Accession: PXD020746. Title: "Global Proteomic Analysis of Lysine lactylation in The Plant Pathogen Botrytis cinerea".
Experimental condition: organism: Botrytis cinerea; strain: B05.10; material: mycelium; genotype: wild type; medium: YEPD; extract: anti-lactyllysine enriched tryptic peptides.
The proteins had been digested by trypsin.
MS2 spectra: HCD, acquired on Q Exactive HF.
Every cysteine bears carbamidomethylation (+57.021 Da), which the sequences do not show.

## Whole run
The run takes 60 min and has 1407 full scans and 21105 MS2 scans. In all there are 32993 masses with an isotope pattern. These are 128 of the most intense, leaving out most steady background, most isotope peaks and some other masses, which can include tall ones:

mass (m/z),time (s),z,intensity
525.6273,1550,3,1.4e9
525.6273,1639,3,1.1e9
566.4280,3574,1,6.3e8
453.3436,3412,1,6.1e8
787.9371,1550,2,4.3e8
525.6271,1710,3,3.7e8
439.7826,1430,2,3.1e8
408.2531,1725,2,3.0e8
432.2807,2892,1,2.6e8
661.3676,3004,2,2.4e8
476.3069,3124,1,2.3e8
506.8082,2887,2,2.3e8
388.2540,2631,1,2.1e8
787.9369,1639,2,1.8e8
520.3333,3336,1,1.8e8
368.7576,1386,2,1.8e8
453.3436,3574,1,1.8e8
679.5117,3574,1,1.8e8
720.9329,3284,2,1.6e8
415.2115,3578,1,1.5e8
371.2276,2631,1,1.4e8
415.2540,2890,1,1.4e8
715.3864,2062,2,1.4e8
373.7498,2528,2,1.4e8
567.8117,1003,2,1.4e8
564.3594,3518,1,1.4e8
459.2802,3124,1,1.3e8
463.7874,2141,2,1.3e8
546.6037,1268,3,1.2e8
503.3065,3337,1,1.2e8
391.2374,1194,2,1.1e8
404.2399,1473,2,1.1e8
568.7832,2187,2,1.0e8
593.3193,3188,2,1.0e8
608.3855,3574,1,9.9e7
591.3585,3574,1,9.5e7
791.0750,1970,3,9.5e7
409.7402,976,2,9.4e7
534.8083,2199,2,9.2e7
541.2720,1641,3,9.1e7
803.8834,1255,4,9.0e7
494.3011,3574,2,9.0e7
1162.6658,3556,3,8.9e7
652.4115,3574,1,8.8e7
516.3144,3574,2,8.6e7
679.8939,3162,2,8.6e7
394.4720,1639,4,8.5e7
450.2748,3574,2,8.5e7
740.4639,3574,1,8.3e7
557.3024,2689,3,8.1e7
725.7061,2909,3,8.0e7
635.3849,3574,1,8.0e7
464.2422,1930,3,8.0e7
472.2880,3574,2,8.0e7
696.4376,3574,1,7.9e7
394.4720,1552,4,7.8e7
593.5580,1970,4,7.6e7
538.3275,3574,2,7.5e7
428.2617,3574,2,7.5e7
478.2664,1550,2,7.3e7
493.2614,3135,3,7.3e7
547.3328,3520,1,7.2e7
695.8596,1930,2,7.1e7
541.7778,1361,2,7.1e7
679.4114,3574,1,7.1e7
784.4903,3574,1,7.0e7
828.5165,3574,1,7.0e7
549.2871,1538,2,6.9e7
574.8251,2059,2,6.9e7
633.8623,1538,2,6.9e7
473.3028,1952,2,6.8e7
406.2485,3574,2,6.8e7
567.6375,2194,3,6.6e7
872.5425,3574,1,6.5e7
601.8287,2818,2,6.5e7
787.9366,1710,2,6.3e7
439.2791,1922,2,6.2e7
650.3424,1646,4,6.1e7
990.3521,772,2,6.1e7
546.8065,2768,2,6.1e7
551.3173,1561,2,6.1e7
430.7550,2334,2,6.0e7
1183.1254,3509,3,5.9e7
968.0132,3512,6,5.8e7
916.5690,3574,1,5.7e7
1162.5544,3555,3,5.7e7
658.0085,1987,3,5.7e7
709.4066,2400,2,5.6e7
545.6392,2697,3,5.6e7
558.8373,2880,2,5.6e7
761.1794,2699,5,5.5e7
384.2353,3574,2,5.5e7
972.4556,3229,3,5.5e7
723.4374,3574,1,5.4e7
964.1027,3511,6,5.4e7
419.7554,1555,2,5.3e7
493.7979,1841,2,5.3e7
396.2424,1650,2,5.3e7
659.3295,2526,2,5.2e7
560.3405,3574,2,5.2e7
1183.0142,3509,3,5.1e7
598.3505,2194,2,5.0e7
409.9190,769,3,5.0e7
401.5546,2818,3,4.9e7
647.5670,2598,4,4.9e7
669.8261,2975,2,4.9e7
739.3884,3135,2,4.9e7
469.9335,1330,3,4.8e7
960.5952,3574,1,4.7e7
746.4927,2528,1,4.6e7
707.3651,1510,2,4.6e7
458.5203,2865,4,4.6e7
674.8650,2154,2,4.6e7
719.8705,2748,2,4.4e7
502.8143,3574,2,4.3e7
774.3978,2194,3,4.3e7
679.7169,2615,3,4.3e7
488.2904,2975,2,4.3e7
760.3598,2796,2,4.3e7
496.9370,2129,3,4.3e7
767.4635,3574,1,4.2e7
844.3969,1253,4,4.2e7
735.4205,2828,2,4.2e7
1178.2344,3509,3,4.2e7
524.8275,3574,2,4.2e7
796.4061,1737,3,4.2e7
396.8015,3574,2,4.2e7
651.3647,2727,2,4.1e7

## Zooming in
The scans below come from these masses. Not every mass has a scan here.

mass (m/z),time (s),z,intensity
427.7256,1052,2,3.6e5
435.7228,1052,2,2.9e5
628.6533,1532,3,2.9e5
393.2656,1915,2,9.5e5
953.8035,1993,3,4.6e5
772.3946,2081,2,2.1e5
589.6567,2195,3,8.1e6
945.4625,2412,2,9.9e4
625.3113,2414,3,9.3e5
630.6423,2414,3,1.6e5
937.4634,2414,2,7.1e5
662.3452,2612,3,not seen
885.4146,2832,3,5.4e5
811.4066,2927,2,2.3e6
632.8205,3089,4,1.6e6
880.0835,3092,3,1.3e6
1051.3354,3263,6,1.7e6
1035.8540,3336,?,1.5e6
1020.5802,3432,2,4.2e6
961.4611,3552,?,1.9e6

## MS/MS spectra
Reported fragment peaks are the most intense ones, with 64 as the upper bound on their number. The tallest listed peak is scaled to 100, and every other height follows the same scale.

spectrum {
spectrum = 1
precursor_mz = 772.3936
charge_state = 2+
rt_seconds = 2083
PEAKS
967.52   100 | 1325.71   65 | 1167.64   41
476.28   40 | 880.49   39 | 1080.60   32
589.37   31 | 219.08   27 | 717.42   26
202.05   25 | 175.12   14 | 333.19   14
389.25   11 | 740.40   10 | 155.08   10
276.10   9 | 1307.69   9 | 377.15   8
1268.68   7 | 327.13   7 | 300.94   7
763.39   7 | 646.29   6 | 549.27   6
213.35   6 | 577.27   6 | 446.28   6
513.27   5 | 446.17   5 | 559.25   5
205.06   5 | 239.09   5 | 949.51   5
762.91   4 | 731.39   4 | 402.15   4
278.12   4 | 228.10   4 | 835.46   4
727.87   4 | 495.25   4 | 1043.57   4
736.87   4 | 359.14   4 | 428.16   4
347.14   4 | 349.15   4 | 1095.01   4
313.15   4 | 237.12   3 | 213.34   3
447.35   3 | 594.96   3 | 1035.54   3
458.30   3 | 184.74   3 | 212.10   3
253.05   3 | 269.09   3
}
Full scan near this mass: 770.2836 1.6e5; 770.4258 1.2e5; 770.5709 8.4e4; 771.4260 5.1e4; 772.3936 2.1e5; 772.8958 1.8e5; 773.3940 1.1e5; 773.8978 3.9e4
Fragment matches: 155.08 [b2-CH4SO], 175.12 [y1], 205.06 [internal M[Oxidation]G], 212.10 [b3-CH4SO], 219.08 [b2], 276.10 [b3], 313.15 [b4-CH4SO], 349.15 [a4], 359.14 [b4-H2O], 377.15 [b4], 389.25 [y2], 446.17 [b5-H2O], 476.28 [y3], 513.27 [b6-CH4SO], 549.27 [a6], 559.25 [b6-H2O], 577.27 [b6], 589.37 [y4], 646.29 [b7-H2O], 717.42 [y5], 727.87 [y12-H2O²⁺], 736.87 [y12²⁺], 740.40 [parent-CH4SO²⁺], 763.39 [parent-H2O²⁺], 880.49 [y6], 949.51 [y7-H2O], 967.52 [y7], 1080.60 [y8], 1167.64 [y9], 1268.68 [y10], 1307.69 [y11-H2O], 1325.71 [y11]
Best candidate: AM[Oxidation]GTSLSYQISK[hydroxyisobutyryl]R (prob. 90%)

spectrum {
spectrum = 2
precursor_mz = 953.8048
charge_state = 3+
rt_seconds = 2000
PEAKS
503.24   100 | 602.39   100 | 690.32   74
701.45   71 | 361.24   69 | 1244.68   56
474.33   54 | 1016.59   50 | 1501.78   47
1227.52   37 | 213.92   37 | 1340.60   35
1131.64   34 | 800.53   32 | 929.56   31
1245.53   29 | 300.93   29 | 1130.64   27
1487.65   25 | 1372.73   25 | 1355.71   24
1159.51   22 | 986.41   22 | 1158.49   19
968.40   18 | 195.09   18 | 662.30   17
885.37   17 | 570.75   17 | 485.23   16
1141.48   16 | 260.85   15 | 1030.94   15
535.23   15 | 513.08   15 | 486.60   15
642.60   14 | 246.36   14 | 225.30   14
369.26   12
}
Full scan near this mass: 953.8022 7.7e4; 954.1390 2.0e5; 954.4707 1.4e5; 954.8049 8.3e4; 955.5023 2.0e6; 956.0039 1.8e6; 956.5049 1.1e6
Fragment matches: 195.09 [b2], 361.24 [y2], 474.33 [y3], 535.23 [b11-H2O²⁺], 570.75 [b12-H2O²⁺], 602.39 [y4], 701.45 [y5], 800.53 [y6], 885.37 [b9], 929.56 [y7], 968.40 [b10-H2O], 986.41 [b10], 1016.59 [y8], 1130.64 [y9], 1131.64 [y9+i], 1141.48 [b12-NH3], 1227.52 [b13-H2O], 1244.68 [y10], 1245.53 [b13], 1340.60 [b14-H2O], 1355.71 [y11-NH3], 1372.73 [y11], 1487.65 [b15], 1501.78 [y12]
Best candidate: GHATSENTSTTASIEQNNSEVVQLK[hydroxyisobutyryl]K (prob. 90%)

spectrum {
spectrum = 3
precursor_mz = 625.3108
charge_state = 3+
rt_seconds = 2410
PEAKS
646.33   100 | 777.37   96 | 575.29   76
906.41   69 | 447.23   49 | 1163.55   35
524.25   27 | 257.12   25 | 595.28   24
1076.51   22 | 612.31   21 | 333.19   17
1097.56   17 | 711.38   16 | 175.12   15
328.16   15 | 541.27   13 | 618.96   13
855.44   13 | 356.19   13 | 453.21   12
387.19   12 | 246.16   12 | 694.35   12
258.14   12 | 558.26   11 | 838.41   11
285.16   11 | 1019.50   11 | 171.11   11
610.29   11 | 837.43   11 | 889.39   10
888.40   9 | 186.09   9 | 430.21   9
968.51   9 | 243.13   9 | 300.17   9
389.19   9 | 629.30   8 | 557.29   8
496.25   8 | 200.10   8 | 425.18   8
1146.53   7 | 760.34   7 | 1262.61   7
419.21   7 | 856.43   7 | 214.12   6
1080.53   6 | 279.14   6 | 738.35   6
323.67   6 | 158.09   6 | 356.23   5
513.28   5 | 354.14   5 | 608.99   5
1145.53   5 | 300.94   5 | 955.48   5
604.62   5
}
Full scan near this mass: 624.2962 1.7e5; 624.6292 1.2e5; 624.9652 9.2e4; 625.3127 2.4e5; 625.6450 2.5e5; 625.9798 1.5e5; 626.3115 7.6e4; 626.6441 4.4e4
Fragment matches: 158.09 [y1-NH3], 171.11 [internal VA], 175.12 [y1], 186.09 [internal AN], 200.10 [internal AQ], 214.12 [internal GGV], 243.13 [internal LE], 246.16 [y2], 257.12 [b3], 258.14 [internal AVS], 279.14 [y5-H2O²⁺], 285.16 [internal AGGV], 300.17 [a4], 323.67 [y6²⁺], 328.16 [b4], 333.19 [y3], 387.19 [internal SGLE], 389.19 [y7²⁺], 425.18 [b6-NH3], 430.21 [y4-NH3], 447.23 [y4], 513.28 [a7], 524.25 [b7-NH3], 541.27 [b7], 558.26 [y5-NH3], 575.29 [y5], 595.28 [b8-NH3], 612.31 [b8], 629.30 [y6-NH3], 646.33 [y6], 694.35 [b9-NH3], 711.38 [b9], 760.34 [y7-NH3], 777.37 [y7], 837.43 [b11-H2O], 838.41 [b11-NH3], 855.44 [b11], 888.40 [y8-H2O], 889.39 [y8-NH3], 906.41 [y8], 968.51 [b12], 1019.50 [y9], 1076.51 [y10], 1080.53 [b13-NH3], 1097.56 [b13], 1145.53 [y11-H2O], 1146.53 [y11-NH3], 1163.55 [y11], 1262.61 [y12]
Best candidate: AANAGGVAVSGLEMAQNSAR (prob. 99%)

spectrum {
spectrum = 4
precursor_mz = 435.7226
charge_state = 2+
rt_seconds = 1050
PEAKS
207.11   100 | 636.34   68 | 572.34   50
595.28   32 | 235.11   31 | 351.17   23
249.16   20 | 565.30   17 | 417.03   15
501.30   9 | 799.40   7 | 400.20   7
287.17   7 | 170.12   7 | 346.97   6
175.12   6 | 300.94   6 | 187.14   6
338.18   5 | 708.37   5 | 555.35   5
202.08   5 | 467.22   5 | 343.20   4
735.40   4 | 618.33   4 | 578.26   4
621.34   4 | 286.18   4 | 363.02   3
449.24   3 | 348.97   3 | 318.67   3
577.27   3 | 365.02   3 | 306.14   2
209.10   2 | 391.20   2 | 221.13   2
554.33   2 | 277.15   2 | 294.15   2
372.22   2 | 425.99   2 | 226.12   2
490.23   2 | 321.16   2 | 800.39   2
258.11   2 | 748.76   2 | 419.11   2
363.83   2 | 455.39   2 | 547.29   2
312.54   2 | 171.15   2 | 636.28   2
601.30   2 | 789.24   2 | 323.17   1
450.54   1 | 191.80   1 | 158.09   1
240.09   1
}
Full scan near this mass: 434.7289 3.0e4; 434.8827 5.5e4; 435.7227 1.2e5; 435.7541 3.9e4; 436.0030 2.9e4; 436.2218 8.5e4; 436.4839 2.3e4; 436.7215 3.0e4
Fragment matches: 207.11 [a2], 235.11 [b2], 286.18 [internal AK[hydroxyisobutyryl]], 287.17 [y3-CH4SO], 294.15 [y2], 306.14 [b3], 318.67 [y5²⁺], 343.20 [internal AK[hydroxyisobutyryl]G], 351.17 [y3], 400.20 [y6²⁺], 449.24 [internal YAK[hydroxyisobutyryl]], 490.23 [internal AK[hydroxyisobutyryl]GM[Oxidation]], 501.30 [y4-CH4SO], 547.29 [y4-H2O], 565.30 [y4], 572.34 [y5-CH4SO], 636.34 [y5], 735.40 [y6-CH4SO], 799.40 [y6]
Best candidate: AYAK[hydroxyisobutyryl]GM[Oxidation]K (prob. 90%)

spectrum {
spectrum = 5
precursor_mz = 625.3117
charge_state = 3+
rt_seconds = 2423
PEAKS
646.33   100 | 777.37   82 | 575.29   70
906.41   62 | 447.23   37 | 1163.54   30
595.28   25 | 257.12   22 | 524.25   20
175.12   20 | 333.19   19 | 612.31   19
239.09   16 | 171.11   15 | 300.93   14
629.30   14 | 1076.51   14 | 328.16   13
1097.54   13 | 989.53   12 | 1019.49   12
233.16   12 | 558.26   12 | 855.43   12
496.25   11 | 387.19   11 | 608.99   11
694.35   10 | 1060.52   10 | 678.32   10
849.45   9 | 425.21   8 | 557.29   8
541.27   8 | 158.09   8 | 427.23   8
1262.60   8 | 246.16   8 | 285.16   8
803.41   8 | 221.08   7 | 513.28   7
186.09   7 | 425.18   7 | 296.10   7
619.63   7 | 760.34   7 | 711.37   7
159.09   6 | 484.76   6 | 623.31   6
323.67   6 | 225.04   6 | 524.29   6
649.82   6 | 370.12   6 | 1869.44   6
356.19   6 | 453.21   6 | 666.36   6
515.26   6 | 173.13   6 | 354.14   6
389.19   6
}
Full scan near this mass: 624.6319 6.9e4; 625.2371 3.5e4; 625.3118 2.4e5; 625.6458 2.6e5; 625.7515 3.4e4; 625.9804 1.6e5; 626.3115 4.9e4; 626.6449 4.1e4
Same precursor as scan 3 and at about the same time. The peaks in common include that scan's y6, y6²⁺, y7, y7²⁺, y8, y9, y10 and y11.
Fragment matches: 158.09 [y1-NH3], 171.11 [internal VA], 175.12 [y1], 186.09 [internal AN], 246.16 [y2], 257.12 [b3], 285.16 [internal AGGV], 323.67 [y6²⁺], 328.16 [b4], 333.19 [y3], 387.19 [internal SGLE], 389.19 [y7²⁺], 425.18 [b6-NH3], 447.23 [y4], 513.28 [a7], 524.25 [b7-NH3], 541.27 [b7], 558.26 [y5-NH3], 575.29 [y5], 595.28 [b8-NH3], 612.31 [b8], 619.63 [parent-NH3³⁺], 629.30 [y6-NH3], 646.33 [y6], 694.35 [b9-NH3], 711.37 [b9], 760.34 [y7-NH3], 777.37 [y7], 855.43 [b11], 906.41 [y8], 1019.49 [y9], 1076.51 [y10], 1163.54 [y11]
Best candidate: AANAGGVAVSGLEMAQNSAR (prob. 99%)

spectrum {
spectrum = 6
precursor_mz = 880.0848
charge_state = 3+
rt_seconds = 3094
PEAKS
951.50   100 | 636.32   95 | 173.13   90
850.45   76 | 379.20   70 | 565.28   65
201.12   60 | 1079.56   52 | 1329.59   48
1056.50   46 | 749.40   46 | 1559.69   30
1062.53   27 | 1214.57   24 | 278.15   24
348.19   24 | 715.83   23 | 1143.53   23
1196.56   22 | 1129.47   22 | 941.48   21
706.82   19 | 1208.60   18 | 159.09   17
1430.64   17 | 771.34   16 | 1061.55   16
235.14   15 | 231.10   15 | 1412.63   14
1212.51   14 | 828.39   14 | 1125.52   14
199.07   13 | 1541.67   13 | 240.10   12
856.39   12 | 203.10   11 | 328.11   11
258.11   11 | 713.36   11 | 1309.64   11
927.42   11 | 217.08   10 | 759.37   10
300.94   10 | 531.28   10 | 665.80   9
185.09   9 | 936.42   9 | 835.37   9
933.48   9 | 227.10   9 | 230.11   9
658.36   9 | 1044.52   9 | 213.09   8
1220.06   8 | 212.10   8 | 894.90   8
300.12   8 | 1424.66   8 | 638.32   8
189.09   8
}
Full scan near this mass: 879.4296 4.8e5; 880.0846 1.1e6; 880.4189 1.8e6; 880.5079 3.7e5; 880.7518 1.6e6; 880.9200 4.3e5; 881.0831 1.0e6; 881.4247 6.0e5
Fragment matches: 159.09 [imm. W], 173.13 [a2], 185.09 [internal TT-H2O], 189.09 [internal DT-CO], 199.07 [internal DT-H2O], 201.12 [b2], 203.10 [internal TT], 212.10 [internal QT-H2O], 213.09 [internal TE-H2O], 217.08 [internal DT], 230.11 [internal QT], 231.10 [internal TE], 240.10 [internal EQ-H2O], 258.11 [internal EQ], 278.15 [y2], 348.19 [b3], 379.20 [y3], 531.28 [y9-H2O²⁺], 565.28 [y4], 636.32 [y5], 706.82 [b13-H2O²⁺], 713.36 [b6], 715.83 [b13²⁺], 749.40 [y6], 771.34 [b14-H2O²⁺], 828.39 [b7], 835.37 [b15-H2O²⁺], 850.45 [y7], 894.90 [b16²⁺], 933.48 [y8-H2O], 936.42 [b17-H2O²⁺], 941.48 [b8], 951.50 [y8], 1056.50 [b9], 1061.55 [y9-H2O], 1062.53 [y9-NH3], 1079.56 [y9], 1125.52 [b10-H2O], 1143.53 [b10], 1196.56 [b11-H2O], 1208.60 [y10], 1214.57 [b11], 1309.64 [y11], 1329.59 [b12], 1412.63 [b13-H2O], 1424.66 [y12], 1430.64 [b13], 1541.67 [b14-H2O], 1559.69 [b14]
Best candidate: TVFVEHDLDSADTEQTTIAWTMK (prob. 99%)

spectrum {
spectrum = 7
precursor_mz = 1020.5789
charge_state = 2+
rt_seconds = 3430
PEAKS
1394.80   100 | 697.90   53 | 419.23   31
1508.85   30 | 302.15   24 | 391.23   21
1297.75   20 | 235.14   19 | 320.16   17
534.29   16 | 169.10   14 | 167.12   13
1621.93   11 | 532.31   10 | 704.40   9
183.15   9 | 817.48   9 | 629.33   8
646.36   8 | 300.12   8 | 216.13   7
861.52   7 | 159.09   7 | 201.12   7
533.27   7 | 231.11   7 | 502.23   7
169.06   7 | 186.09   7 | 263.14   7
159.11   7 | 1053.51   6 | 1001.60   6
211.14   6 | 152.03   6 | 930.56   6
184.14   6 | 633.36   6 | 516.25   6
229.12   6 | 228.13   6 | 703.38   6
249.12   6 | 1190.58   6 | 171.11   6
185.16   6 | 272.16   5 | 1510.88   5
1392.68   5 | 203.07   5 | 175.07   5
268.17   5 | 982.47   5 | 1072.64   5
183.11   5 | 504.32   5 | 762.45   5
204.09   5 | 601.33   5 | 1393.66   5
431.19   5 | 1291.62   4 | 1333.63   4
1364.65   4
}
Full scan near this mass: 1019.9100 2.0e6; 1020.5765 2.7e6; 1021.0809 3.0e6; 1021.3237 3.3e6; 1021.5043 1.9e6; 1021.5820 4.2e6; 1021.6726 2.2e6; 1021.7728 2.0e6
Fragment matches: 171.11 [internal AV], 228.13 [internal IN], 231.11 [b2-H2O], 249.12 [b2], 272.16 [internal TAV], 302.15 [b3-H2O], 320.16 [b3], 391.23 [a4], 419.23 [b4], 504.32 [a5], 532.31 [b5], 534.29 [y5], 629.33 [b6-NH3], 633.36 [y6], 646.36 [b6], 697.90 [y14²⁺], 704.40 [y7], 817.48 [y8], 930.56 [y9], 1001.60 [y10], 1072.64 [y11], 1297.75 [y13], 1394.80 [y14], 1508.85 [y15], 1621.93 [y16]
Best candidate: FTAVINPPQAAILAVGTTQK (prob. 99%)

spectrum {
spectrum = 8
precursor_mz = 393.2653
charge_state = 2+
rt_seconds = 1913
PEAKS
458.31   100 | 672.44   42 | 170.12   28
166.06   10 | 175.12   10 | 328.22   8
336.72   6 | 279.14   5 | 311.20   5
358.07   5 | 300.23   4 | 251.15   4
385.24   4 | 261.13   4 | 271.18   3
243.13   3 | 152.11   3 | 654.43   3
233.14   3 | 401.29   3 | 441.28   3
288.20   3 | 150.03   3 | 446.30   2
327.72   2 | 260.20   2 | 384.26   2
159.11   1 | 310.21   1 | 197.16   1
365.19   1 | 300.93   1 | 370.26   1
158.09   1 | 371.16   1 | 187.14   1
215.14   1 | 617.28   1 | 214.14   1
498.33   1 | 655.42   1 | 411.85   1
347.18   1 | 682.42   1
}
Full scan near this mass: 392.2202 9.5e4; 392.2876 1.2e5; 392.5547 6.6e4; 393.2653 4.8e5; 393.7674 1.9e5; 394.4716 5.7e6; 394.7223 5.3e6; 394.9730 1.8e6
Fragment matches: 158.09 [y1-NH3], 175.12 [y1], 187.14 [a2], 215.14 [b2], 271.18 [y2-NH3], 288.20 [y2], 300.23 [a3], 310.21 [b3-H2O], 327.72 [y6-H2O²⁺], 328.22 [b3], 336.72 [y6²⁺], 384.26 [parent-H2O²⁺], 385.24 [b4], 401.29 [y3], 441.28 [y4-NH3], 458.31 [y4], 498.33 [b5], 654.43 [y6-H2O], 672.44 [y6]
Best candidate: LTIGLLR (prob. 30%); alternatively ITLGLIR (prob. 30%); alternatively LTLGILR (prob. 30%)
The sequence fits with Ile and with Leu.

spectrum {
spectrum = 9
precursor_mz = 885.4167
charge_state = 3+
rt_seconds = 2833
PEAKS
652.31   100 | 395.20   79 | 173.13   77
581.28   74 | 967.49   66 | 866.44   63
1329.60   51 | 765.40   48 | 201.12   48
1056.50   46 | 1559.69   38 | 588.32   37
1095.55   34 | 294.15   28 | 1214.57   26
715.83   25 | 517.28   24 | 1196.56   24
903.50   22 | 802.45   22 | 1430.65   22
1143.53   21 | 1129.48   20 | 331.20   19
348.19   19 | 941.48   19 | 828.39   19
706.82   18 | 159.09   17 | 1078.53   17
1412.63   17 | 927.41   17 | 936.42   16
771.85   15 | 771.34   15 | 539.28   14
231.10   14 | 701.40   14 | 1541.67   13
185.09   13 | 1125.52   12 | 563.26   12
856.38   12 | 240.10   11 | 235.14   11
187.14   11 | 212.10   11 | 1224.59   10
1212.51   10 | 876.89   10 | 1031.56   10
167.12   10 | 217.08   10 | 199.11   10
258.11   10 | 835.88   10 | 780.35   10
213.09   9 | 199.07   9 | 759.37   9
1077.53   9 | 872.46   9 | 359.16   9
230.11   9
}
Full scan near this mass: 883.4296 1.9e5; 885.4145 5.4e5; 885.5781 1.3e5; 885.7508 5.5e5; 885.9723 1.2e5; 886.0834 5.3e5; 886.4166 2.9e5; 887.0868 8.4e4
Relative to scan 6, the neutral mass is about 16.00 Da heavier. Recurring here: scan 6's b8, b9, b10, b11, b12, b13, b13²⁺ and b14. Moved by the same mass: scan 6's y2 to 294.15, y3 to 395.20, y4 to 581.28, y5 to 652.31, y6 to 765.40.
Fragment matches: 159.09 [imm. W], 173.13 [a2], 199.07 [internal DT-H2O], 201.12 [b2], 212.10 [internal QT-H2O], 213.09 [internal TE-H2O], 217.08 [internal DT], 230.11 [internal QT], 231.10 [internal TE], 240.10 [internal EQ-H2O], 258.11 [internal EQ], 294.15 [y2], 331.20 [y3-CH4SO], 348.19 [b3], 359.16 [internal TEQ], 395.20 [y3], 517.28 [y4-CH4SO], 539.28 [y9-H2O²⁺], 563.26 [y4-H2O], 581.28 [y4], 588.32 [y5-CH4SO], 652.31 [y5], 706.82 [b13-H2O²⁺], 715.83 [b13²⁺], 765.40 [y6], 771.34 [b14-H2O²⁺], 771.85 [b14-H2O²⁺+i], 780.35 [b14²⁺], 802.45 [y7-CH4SO], 828.39 [b7], 866.44 [y7], 903.50 [y8-CH4SO], 936.42 [b17-H2O²⁺], 941.48 [b8], 967.49 [y8], 1031.56 [y9-CH4SO], 1056.50 [b9], 1077.53 [y9-H2O], 1078.53 [y9-NH3], 1095.55 [y9], 1125.52 [b10-H2O], 1143.53 [b10], 1196.56 [b11-H2O], 1214.57 [b11], 1224.59 [y10], 1329.60 [b12], 1412.63 [b13-H2O], 1430.65 [b13], 1541.67 [b14-H2O], 1559.69 [b14]
Best candidate: TVFVEHDLDSADTEQTTIAWTM[Oxidation]K (prob. 99%)

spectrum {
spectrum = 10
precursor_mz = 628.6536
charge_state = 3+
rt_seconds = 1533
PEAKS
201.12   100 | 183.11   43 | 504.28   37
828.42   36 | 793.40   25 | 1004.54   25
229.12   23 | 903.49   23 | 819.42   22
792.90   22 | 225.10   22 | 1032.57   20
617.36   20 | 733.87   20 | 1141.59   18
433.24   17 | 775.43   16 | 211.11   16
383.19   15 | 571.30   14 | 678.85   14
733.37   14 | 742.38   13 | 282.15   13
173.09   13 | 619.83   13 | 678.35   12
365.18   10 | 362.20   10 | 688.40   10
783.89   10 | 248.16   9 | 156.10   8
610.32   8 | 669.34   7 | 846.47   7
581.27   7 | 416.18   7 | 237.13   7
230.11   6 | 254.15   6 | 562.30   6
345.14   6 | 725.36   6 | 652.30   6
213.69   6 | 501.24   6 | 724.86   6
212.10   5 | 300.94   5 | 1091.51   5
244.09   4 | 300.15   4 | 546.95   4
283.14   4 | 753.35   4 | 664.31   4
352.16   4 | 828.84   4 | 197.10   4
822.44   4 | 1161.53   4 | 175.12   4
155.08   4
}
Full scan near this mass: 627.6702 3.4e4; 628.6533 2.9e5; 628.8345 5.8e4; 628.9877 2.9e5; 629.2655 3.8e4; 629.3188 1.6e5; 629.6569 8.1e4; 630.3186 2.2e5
Fragment matches: 173.09 [y3-NH3²⁺], 201.12 [a2], 211.11 [b2-H2O], 212.10 [internal TQ-H2O], 229.12 [b2], 230.11 [internal TQ], 237.13 [internal VH], 244.09 [internal QD], 248.16 [y2], 282.15 [b3-H2O], 300.15 [b3], 345.14 [internal TQD], 352.16 [internal DVH], 362.20 [y3], 383.19 [b4-H2O], 416.18 [internal ATQD], 433.24 [y4], 504.28 [y5], 562.30 [y12-H2O²⁺], 571.30 [y12²⁺], 617.36 [y6], 669.34 [y14-H2O²⁺], 678.35 [y14²⁺], 678.85 [y14²⁺+i], 688.40 [y7], 733.37 [y15-H2O²⁺], 733.87 [y15-NH3²⁺], 742.38 [y15²⁺], 775.43 [y8], 783.89 [y16-H2O²⁺], 792.90 [y16²⁺], 793.40 [y16²⁺+i], 819.42 [y17-H2O²⁺], 828.42 [y17²⁺], 846.47 [y9], 903.49 [y10], 1004.54 [y11], 1091.51 [b11-H2O], 1141.59 [y12]
Best candidate: EVATQDVHTGASALAANTK (prob. 99%)

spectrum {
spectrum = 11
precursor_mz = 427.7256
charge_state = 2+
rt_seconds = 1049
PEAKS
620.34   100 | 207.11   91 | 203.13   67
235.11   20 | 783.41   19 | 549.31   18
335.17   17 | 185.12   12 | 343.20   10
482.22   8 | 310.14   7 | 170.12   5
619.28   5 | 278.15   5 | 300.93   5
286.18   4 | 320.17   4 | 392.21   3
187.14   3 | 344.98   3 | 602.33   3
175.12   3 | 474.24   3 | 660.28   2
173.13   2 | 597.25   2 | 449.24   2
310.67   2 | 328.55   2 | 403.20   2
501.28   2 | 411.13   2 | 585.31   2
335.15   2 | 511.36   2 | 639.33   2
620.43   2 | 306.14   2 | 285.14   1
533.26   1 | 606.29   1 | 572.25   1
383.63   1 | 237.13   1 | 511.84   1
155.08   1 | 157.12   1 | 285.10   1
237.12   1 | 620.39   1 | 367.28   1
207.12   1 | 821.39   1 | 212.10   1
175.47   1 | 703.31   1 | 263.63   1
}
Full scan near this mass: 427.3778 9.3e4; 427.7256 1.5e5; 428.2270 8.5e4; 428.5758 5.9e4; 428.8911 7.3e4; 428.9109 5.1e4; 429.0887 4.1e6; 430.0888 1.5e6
Against scan 4, this peptide measures about 15.99 Da lighter. The peaks in common include scan 4's b2 and b3. Shifted by that mass, divided by the ion's charge: scan 4's y2 to 278.15, y3 to 335.17, y4 to 549.31, y5 to 620.34, y5²⁺ to 310.67.
Fragment matches: 207.11 [a2], 235.11 [b2], 278.15 [y2], 286.18 [internal AK[hydroxyisobutyryl]], 306.14 [b3], 310.67 [y5²⁺], 335.17 [y3], 343.20 [internal AK[hydroxyisobutyryl]G], 392.21 [y6²⁺], 403.20 [internal K[hydroxyisobutyryl]GM], 449.24 [internal YAK[hydroxyisobutyryl]], 474.24 [internal AK[hydroxyisobutyryl]GM], 549.31 [y4], 620.34 [y5], 783.41 [y6]
Best candidate: AYAK[hydroxyisobutyryl]GMK (prob. 90%)

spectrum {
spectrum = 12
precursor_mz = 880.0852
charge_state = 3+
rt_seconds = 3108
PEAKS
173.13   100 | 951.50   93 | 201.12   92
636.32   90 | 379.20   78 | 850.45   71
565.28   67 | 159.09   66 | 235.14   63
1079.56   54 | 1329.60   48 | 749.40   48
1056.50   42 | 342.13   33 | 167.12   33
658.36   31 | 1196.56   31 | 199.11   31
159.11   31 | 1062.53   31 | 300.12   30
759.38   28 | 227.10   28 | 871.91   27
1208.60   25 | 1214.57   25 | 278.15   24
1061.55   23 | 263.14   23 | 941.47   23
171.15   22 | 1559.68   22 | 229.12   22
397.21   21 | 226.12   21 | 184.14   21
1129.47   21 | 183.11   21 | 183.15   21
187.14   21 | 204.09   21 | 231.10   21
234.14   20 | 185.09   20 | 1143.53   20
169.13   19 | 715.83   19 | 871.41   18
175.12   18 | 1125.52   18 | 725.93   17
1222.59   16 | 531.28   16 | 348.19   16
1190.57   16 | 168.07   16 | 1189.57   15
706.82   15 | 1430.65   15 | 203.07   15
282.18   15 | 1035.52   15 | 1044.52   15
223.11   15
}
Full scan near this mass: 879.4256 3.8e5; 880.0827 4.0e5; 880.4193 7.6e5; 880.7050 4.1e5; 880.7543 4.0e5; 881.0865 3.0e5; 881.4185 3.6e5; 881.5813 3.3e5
The same precursor as scan 6 and at about the same time. Recurring here: that scan's y3, y4, y5, y6, y7, y8, y9 and y10.
Fragment matches: 159.09 [imm. W], 173.13 [a2], 183.11 [b2-H2O], 201.12 [b2], 203.07 [internal DS], 229.12 [internal VE], 231.10 [internal TE], 278.15 [y2], 348.19 [b3], 379.20 [y3], 531.28 [y9-H2O²⁺], 565.28 [y4], 636.32 [y5], 706.82 [b13-H2O²⁺], 715.83 [b13²⁺], 749.40 [y6], 850.45 [y7], 941.47 [b8], 951.50 [y8], 1056.50 [b9], 1061.55 [y9-H2O], 1062.53 [y9-NH3], 1079.56 [y9], 1125.52 [b10-H2O], 1143.53 [b10], 1196.56 [b11-H2O], 1208.60 [y10], 1214.57 [b11], 1329.60 [b12], 1430.65 [b13], 1559.68 [b14]
Best candidate: TVFVEHDLDSADTEQTTIAWTMK (prob. 99%)

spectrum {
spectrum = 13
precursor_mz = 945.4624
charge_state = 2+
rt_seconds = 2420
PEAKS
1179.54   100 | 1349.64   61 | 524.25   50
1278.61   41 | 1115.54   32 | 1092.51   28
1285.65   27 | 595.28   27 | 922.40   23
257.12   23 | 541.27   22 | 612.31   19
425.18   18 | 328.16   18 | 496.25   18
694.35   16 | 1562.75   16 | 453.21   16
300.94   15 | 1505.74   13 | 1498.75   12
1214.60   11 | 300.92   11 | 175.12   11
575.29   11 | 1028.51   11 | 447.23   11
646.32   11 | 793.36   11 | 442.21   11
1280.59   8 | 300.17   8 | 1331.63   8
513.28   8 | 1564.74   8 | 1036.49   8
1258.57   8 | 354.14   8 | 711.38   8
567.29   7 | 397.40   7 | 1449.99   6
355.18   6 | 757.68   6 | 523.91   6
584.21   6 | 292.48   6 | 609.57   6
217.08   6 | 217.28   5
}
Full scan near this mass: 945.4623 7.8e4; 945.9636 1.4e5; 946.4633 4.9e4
Relative to scan 5, this peptide measures about 16.00 Da heavier. Shared peaks include that scan's b4, b7, b8, b9, y1, y4, y5 and y6. Shifted by that mass: scan 5's y7 to 793.36, y8 to 922.40, y10 to 1092.51, y11 to 1179.54.
Fragment matches: 175.12 [y1], 257.12 [b3], 300.17 [a4], 328.16 [b4], 425.18 [b6-NH3], 442.21 [b6], 447.23 [y4], 513.28 [a7], 524.25 [b7-NH3], 541.27 [b7], 575.29 [y5], 595.28 [b8-NH3], 612.31 [b8], 646.32 [y6], 694.35 [b9-NH3], 711.38 [b9], 793.36 [y7], 922.40 [y8], 1028.51 [y10-CH4SO], 1092.51 [y10], 1115.54 [y11-CH4SO], 1179.54 [y11], 1278.61 [y12], 1285.65 [y13-CH4SO], 1331.63 [y13-H2O], 1349.64 [y13], 1498.75 [y16-CH4SO], 1505.74 [y15], 1562.75 [y16]
Best candidate: AANAGGVAVSGLEM[Oxidation]AQNSAR (prob. 99%)

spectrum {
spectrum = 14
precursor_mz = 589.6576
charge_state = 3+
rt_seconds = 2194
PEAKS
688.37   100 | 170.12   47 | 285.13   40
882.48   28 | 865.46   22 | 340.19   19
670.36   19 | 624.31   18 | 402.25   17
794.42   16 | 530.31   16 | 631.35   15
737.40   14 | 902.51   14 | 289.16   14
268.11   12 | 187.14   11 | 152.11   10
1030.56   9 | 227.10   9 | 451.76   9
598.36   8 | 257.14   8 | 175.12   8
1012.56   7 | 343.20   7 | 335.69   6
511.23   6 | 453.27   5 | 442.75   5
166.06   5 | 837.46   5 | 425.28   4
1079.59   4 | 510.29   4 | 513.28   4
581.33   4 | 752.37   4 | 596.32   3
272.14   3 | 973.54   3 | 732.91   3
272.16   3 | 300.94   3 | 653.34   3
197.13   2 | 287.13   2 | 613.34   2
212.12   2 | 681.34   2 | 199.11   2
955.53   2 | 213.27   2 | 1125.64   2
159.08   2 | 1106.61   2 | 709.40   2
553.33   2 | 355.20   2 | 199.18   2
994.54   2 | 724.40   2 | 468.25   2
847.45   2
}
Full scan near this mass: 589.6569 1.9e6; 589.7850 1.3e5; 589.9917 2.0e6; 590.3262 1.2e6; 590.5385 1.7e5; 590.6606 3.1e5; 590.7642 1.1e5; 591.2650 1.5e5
Fragment matches: 159.08 [internal GT], 175.12 [y1], 199.11 [internal PE-CO], 227.10 [internal PE], 257.14 [a2], 272.14 [y2-NH3], 272.16 [internal K[hydroxyisobutyryl]G], 285.13 [b2], 287.13 [internal GTQ], 289.16 [y2], 335.69 [y6-H2O²⁺], 340.19 [internal PEL], 343.20 [internal GAK[hydroxyisobutyryl]], 402.25 [y3], 442.75 [y7-H2O²⁺], 451.76 [y7²⁺], 453.27 [internal PELI], 510.29 [internal PELIG], 511.23 [b4], 513.28 [y4-NH3], 530.31 [y4], 581.33 [internal PELIGA], 596.32 [a5], 613.34 [y5-H2O], 624.31 [b5], 631.35 [y5], 670.36 [y6-H2O], 688.37 [y6], 709.40 [a6], 732.91 [y13-H2O²⁺], 737.40 [b6], 794.42 [b7], 837.46 [a8], 847.45 [b8-H2O], 865.46 [b8], 902.51 [y7], 955.53 [y8-H2O], 973.54 [y8], 1012.56 [y9-H2O], 1030.56 [y9], 1079.59 [b9], 1125.64 [y10-H2O]
Best candidate: FHPELIGAK[hydroxyisobutyryl]GTQINR (prob. 90%)

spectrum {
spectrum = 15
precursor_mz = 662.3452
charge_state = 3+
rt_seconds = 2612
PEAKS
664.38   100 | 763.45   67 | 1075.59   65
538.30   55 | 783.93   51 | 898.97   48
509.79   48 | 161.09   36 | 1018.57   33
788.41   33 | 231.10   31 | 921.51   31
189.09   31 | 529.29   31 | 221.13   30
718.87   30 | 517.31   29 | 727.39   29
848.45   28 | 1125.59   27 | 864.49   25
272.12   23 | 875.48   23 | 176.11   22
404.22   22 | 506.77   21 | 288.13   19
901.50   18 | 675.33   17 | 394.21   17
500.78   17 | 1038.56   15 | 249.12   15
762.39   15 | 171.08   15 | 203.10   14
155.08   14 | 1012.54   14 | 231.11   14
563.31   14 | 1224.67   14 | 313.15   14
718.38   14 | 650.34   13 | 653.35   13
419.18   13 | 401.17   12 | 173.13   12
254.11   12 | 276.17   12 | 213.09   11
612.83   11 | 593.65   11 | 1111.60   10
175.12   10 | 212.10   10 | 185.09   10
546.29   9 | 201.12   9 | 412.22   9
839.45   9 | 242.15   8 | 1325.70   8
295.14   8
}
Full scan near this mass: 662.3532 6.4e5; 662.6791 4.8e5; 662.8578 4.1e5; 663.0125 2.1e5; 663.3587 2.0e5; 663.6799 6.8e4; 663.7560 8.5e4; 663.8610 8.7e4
Fragment matches: 161.09 [a2], 171.08 [b2-H2O], 189.09 [b2], 272.12 [b3-H2O], 401.17 [b4-H2O], 419.18 [b4], 546.29 [y5], 612.83 [y11²⁺], 675.33 [y6], 718.38 [y13-H2O²⁺], 718.87 [y13-NH3²⁺], 727.39 [y13²⁺], 783.93 [y14²⁺], 788.41 [y7], 839.45 [y15-H2O²⁺], 848.45 [y15²⁺], 898.97 [y16²⁺], 901.50 [y8], 1038.56 [y9], 1125.59 [y10], 1224.67 [y11], 1325.70 [y12]
Best candidate: STTEIQTVSHIIEENGVK (prob. 99%)
Looks chimeric with: FTGPGTVFIQTR/2 at m/z 662.36, with 175.12 [y1], 249.12 [b2], 276.17 [y2], 404.22 [y3], 517.31 [y4], 664.38 [y5], 763.45 [y6], 864.49 [y7], 921.51 [y8], 1018.57 [y9], 1075.59 [y10]

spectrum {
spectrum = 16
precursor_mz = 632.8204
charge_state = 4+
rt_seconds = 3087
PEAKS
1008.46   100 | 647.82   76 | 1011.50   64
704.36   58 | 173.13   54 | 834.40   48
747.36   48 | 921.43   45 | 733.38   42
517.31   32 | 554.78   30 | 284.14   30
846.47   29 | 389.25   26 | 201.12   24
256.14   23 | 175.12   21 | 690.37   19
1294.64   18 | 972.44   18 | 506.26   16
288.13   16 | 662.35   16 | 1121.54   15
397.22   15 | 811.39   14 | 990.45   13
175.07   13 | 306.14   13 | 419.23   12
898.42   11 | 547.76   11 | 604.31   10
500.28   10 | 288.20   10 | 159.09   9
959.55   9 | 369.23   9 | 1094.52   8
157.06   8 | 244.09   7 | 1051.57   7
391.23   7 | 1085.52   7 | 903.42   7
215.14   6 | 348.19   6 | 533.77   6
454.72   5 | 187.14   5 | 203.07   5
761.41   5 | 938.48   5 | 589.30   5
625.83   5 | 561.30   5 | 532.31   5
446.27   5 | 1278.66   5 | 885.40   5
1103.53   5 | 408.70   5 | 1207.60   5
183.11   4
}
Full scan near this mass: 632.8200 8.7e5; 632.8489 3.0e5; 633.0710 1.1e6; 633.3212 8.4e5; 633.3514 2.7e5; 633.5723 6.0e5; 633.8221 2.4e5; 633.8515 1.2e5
Fragment matches: 157.06 [internal SS-H2O], 159.09 [imm. W], 173.13 [a2], 175.07 [internal SS], 175.12 [y1], 183.11 [b2-H2O], 187.14 [internal TI-CO], 201.12 [b2], 203.07 [internal SD], 215.14 [internal TI], 244.09 [internal DQ], 256.14 [internal PW-CO], 284.14 [internal PW], 288.20 [y2], 348.19 [b3], 389.25 [y3], 397.22 [internal LPW], 408.70 [y7-H2O²⁺], 500.28 [y4-NH3], 506.26 [b8²⁺], 517.31 [y4], 554.78 [b9²⁺], 647.82 [b10²⁺], 704.36 [b11²⁺], 747.36 [y6], 834.40 [y7], 898.42 [b7], 903.42 [y8-H2O], 921.43 [y8], 990.45 [y9-H2O], 1008.46 [y9], 1011.50 [b8], 1103.53 [y10-H2O], 1121.54 [y10], 1294.64 [b10]
Best candidate: TVFFHHELPWIISSSDDQTIR (prob. 99%)

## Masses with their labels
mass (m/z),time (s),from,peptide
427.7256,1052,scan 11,AYAK[hydroxyisobutyryl]GMK
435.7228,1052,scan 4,AYAK[hydroxyisobutyryl]GM[Oxidation]K
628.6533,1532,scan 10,EVATQDVHTGASALAANTK
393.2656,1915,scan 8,LTIGLLR (I or L uncertain)
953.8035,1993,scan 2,GHATSENTSTTASIEQNNSEVVQLK[hydroxyisobutyryl]K
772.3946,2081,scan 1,AM[Oxidation]GTSLSYQISK[hydroxyisobutyryl]R
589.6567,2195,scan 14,FHPELIGAK[hydroxyisobutyryl]GTQINR
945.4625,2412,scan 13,AANAGGVAVSGLEM[Oxidation]AQNSAR
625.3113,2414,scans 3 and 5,AANAGGVAVSGLEMAQNSAR
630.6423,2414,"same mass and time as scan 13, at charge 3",AANAGGVAVSGLEM[Oxidation]AQNSAR
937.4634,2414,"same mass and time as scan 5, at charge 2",AANAGGVAVSGLEMAQNSAR
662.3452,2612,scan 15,STTEIQTVSHIIEENGVK
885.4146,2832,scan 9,TVFVEHDLDSADTEQTTIAWTM[Oxidation]K
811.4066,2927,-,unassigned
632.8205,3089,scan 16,TVFFHHELPWIISSSDDQTIR
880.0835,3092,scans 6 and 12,TVFVEHDLDSADTEQTTIAWTMK
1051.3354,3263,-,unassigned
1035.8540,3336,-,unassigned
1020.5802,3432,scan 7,FTAVINPPQAAILAVGTTQK
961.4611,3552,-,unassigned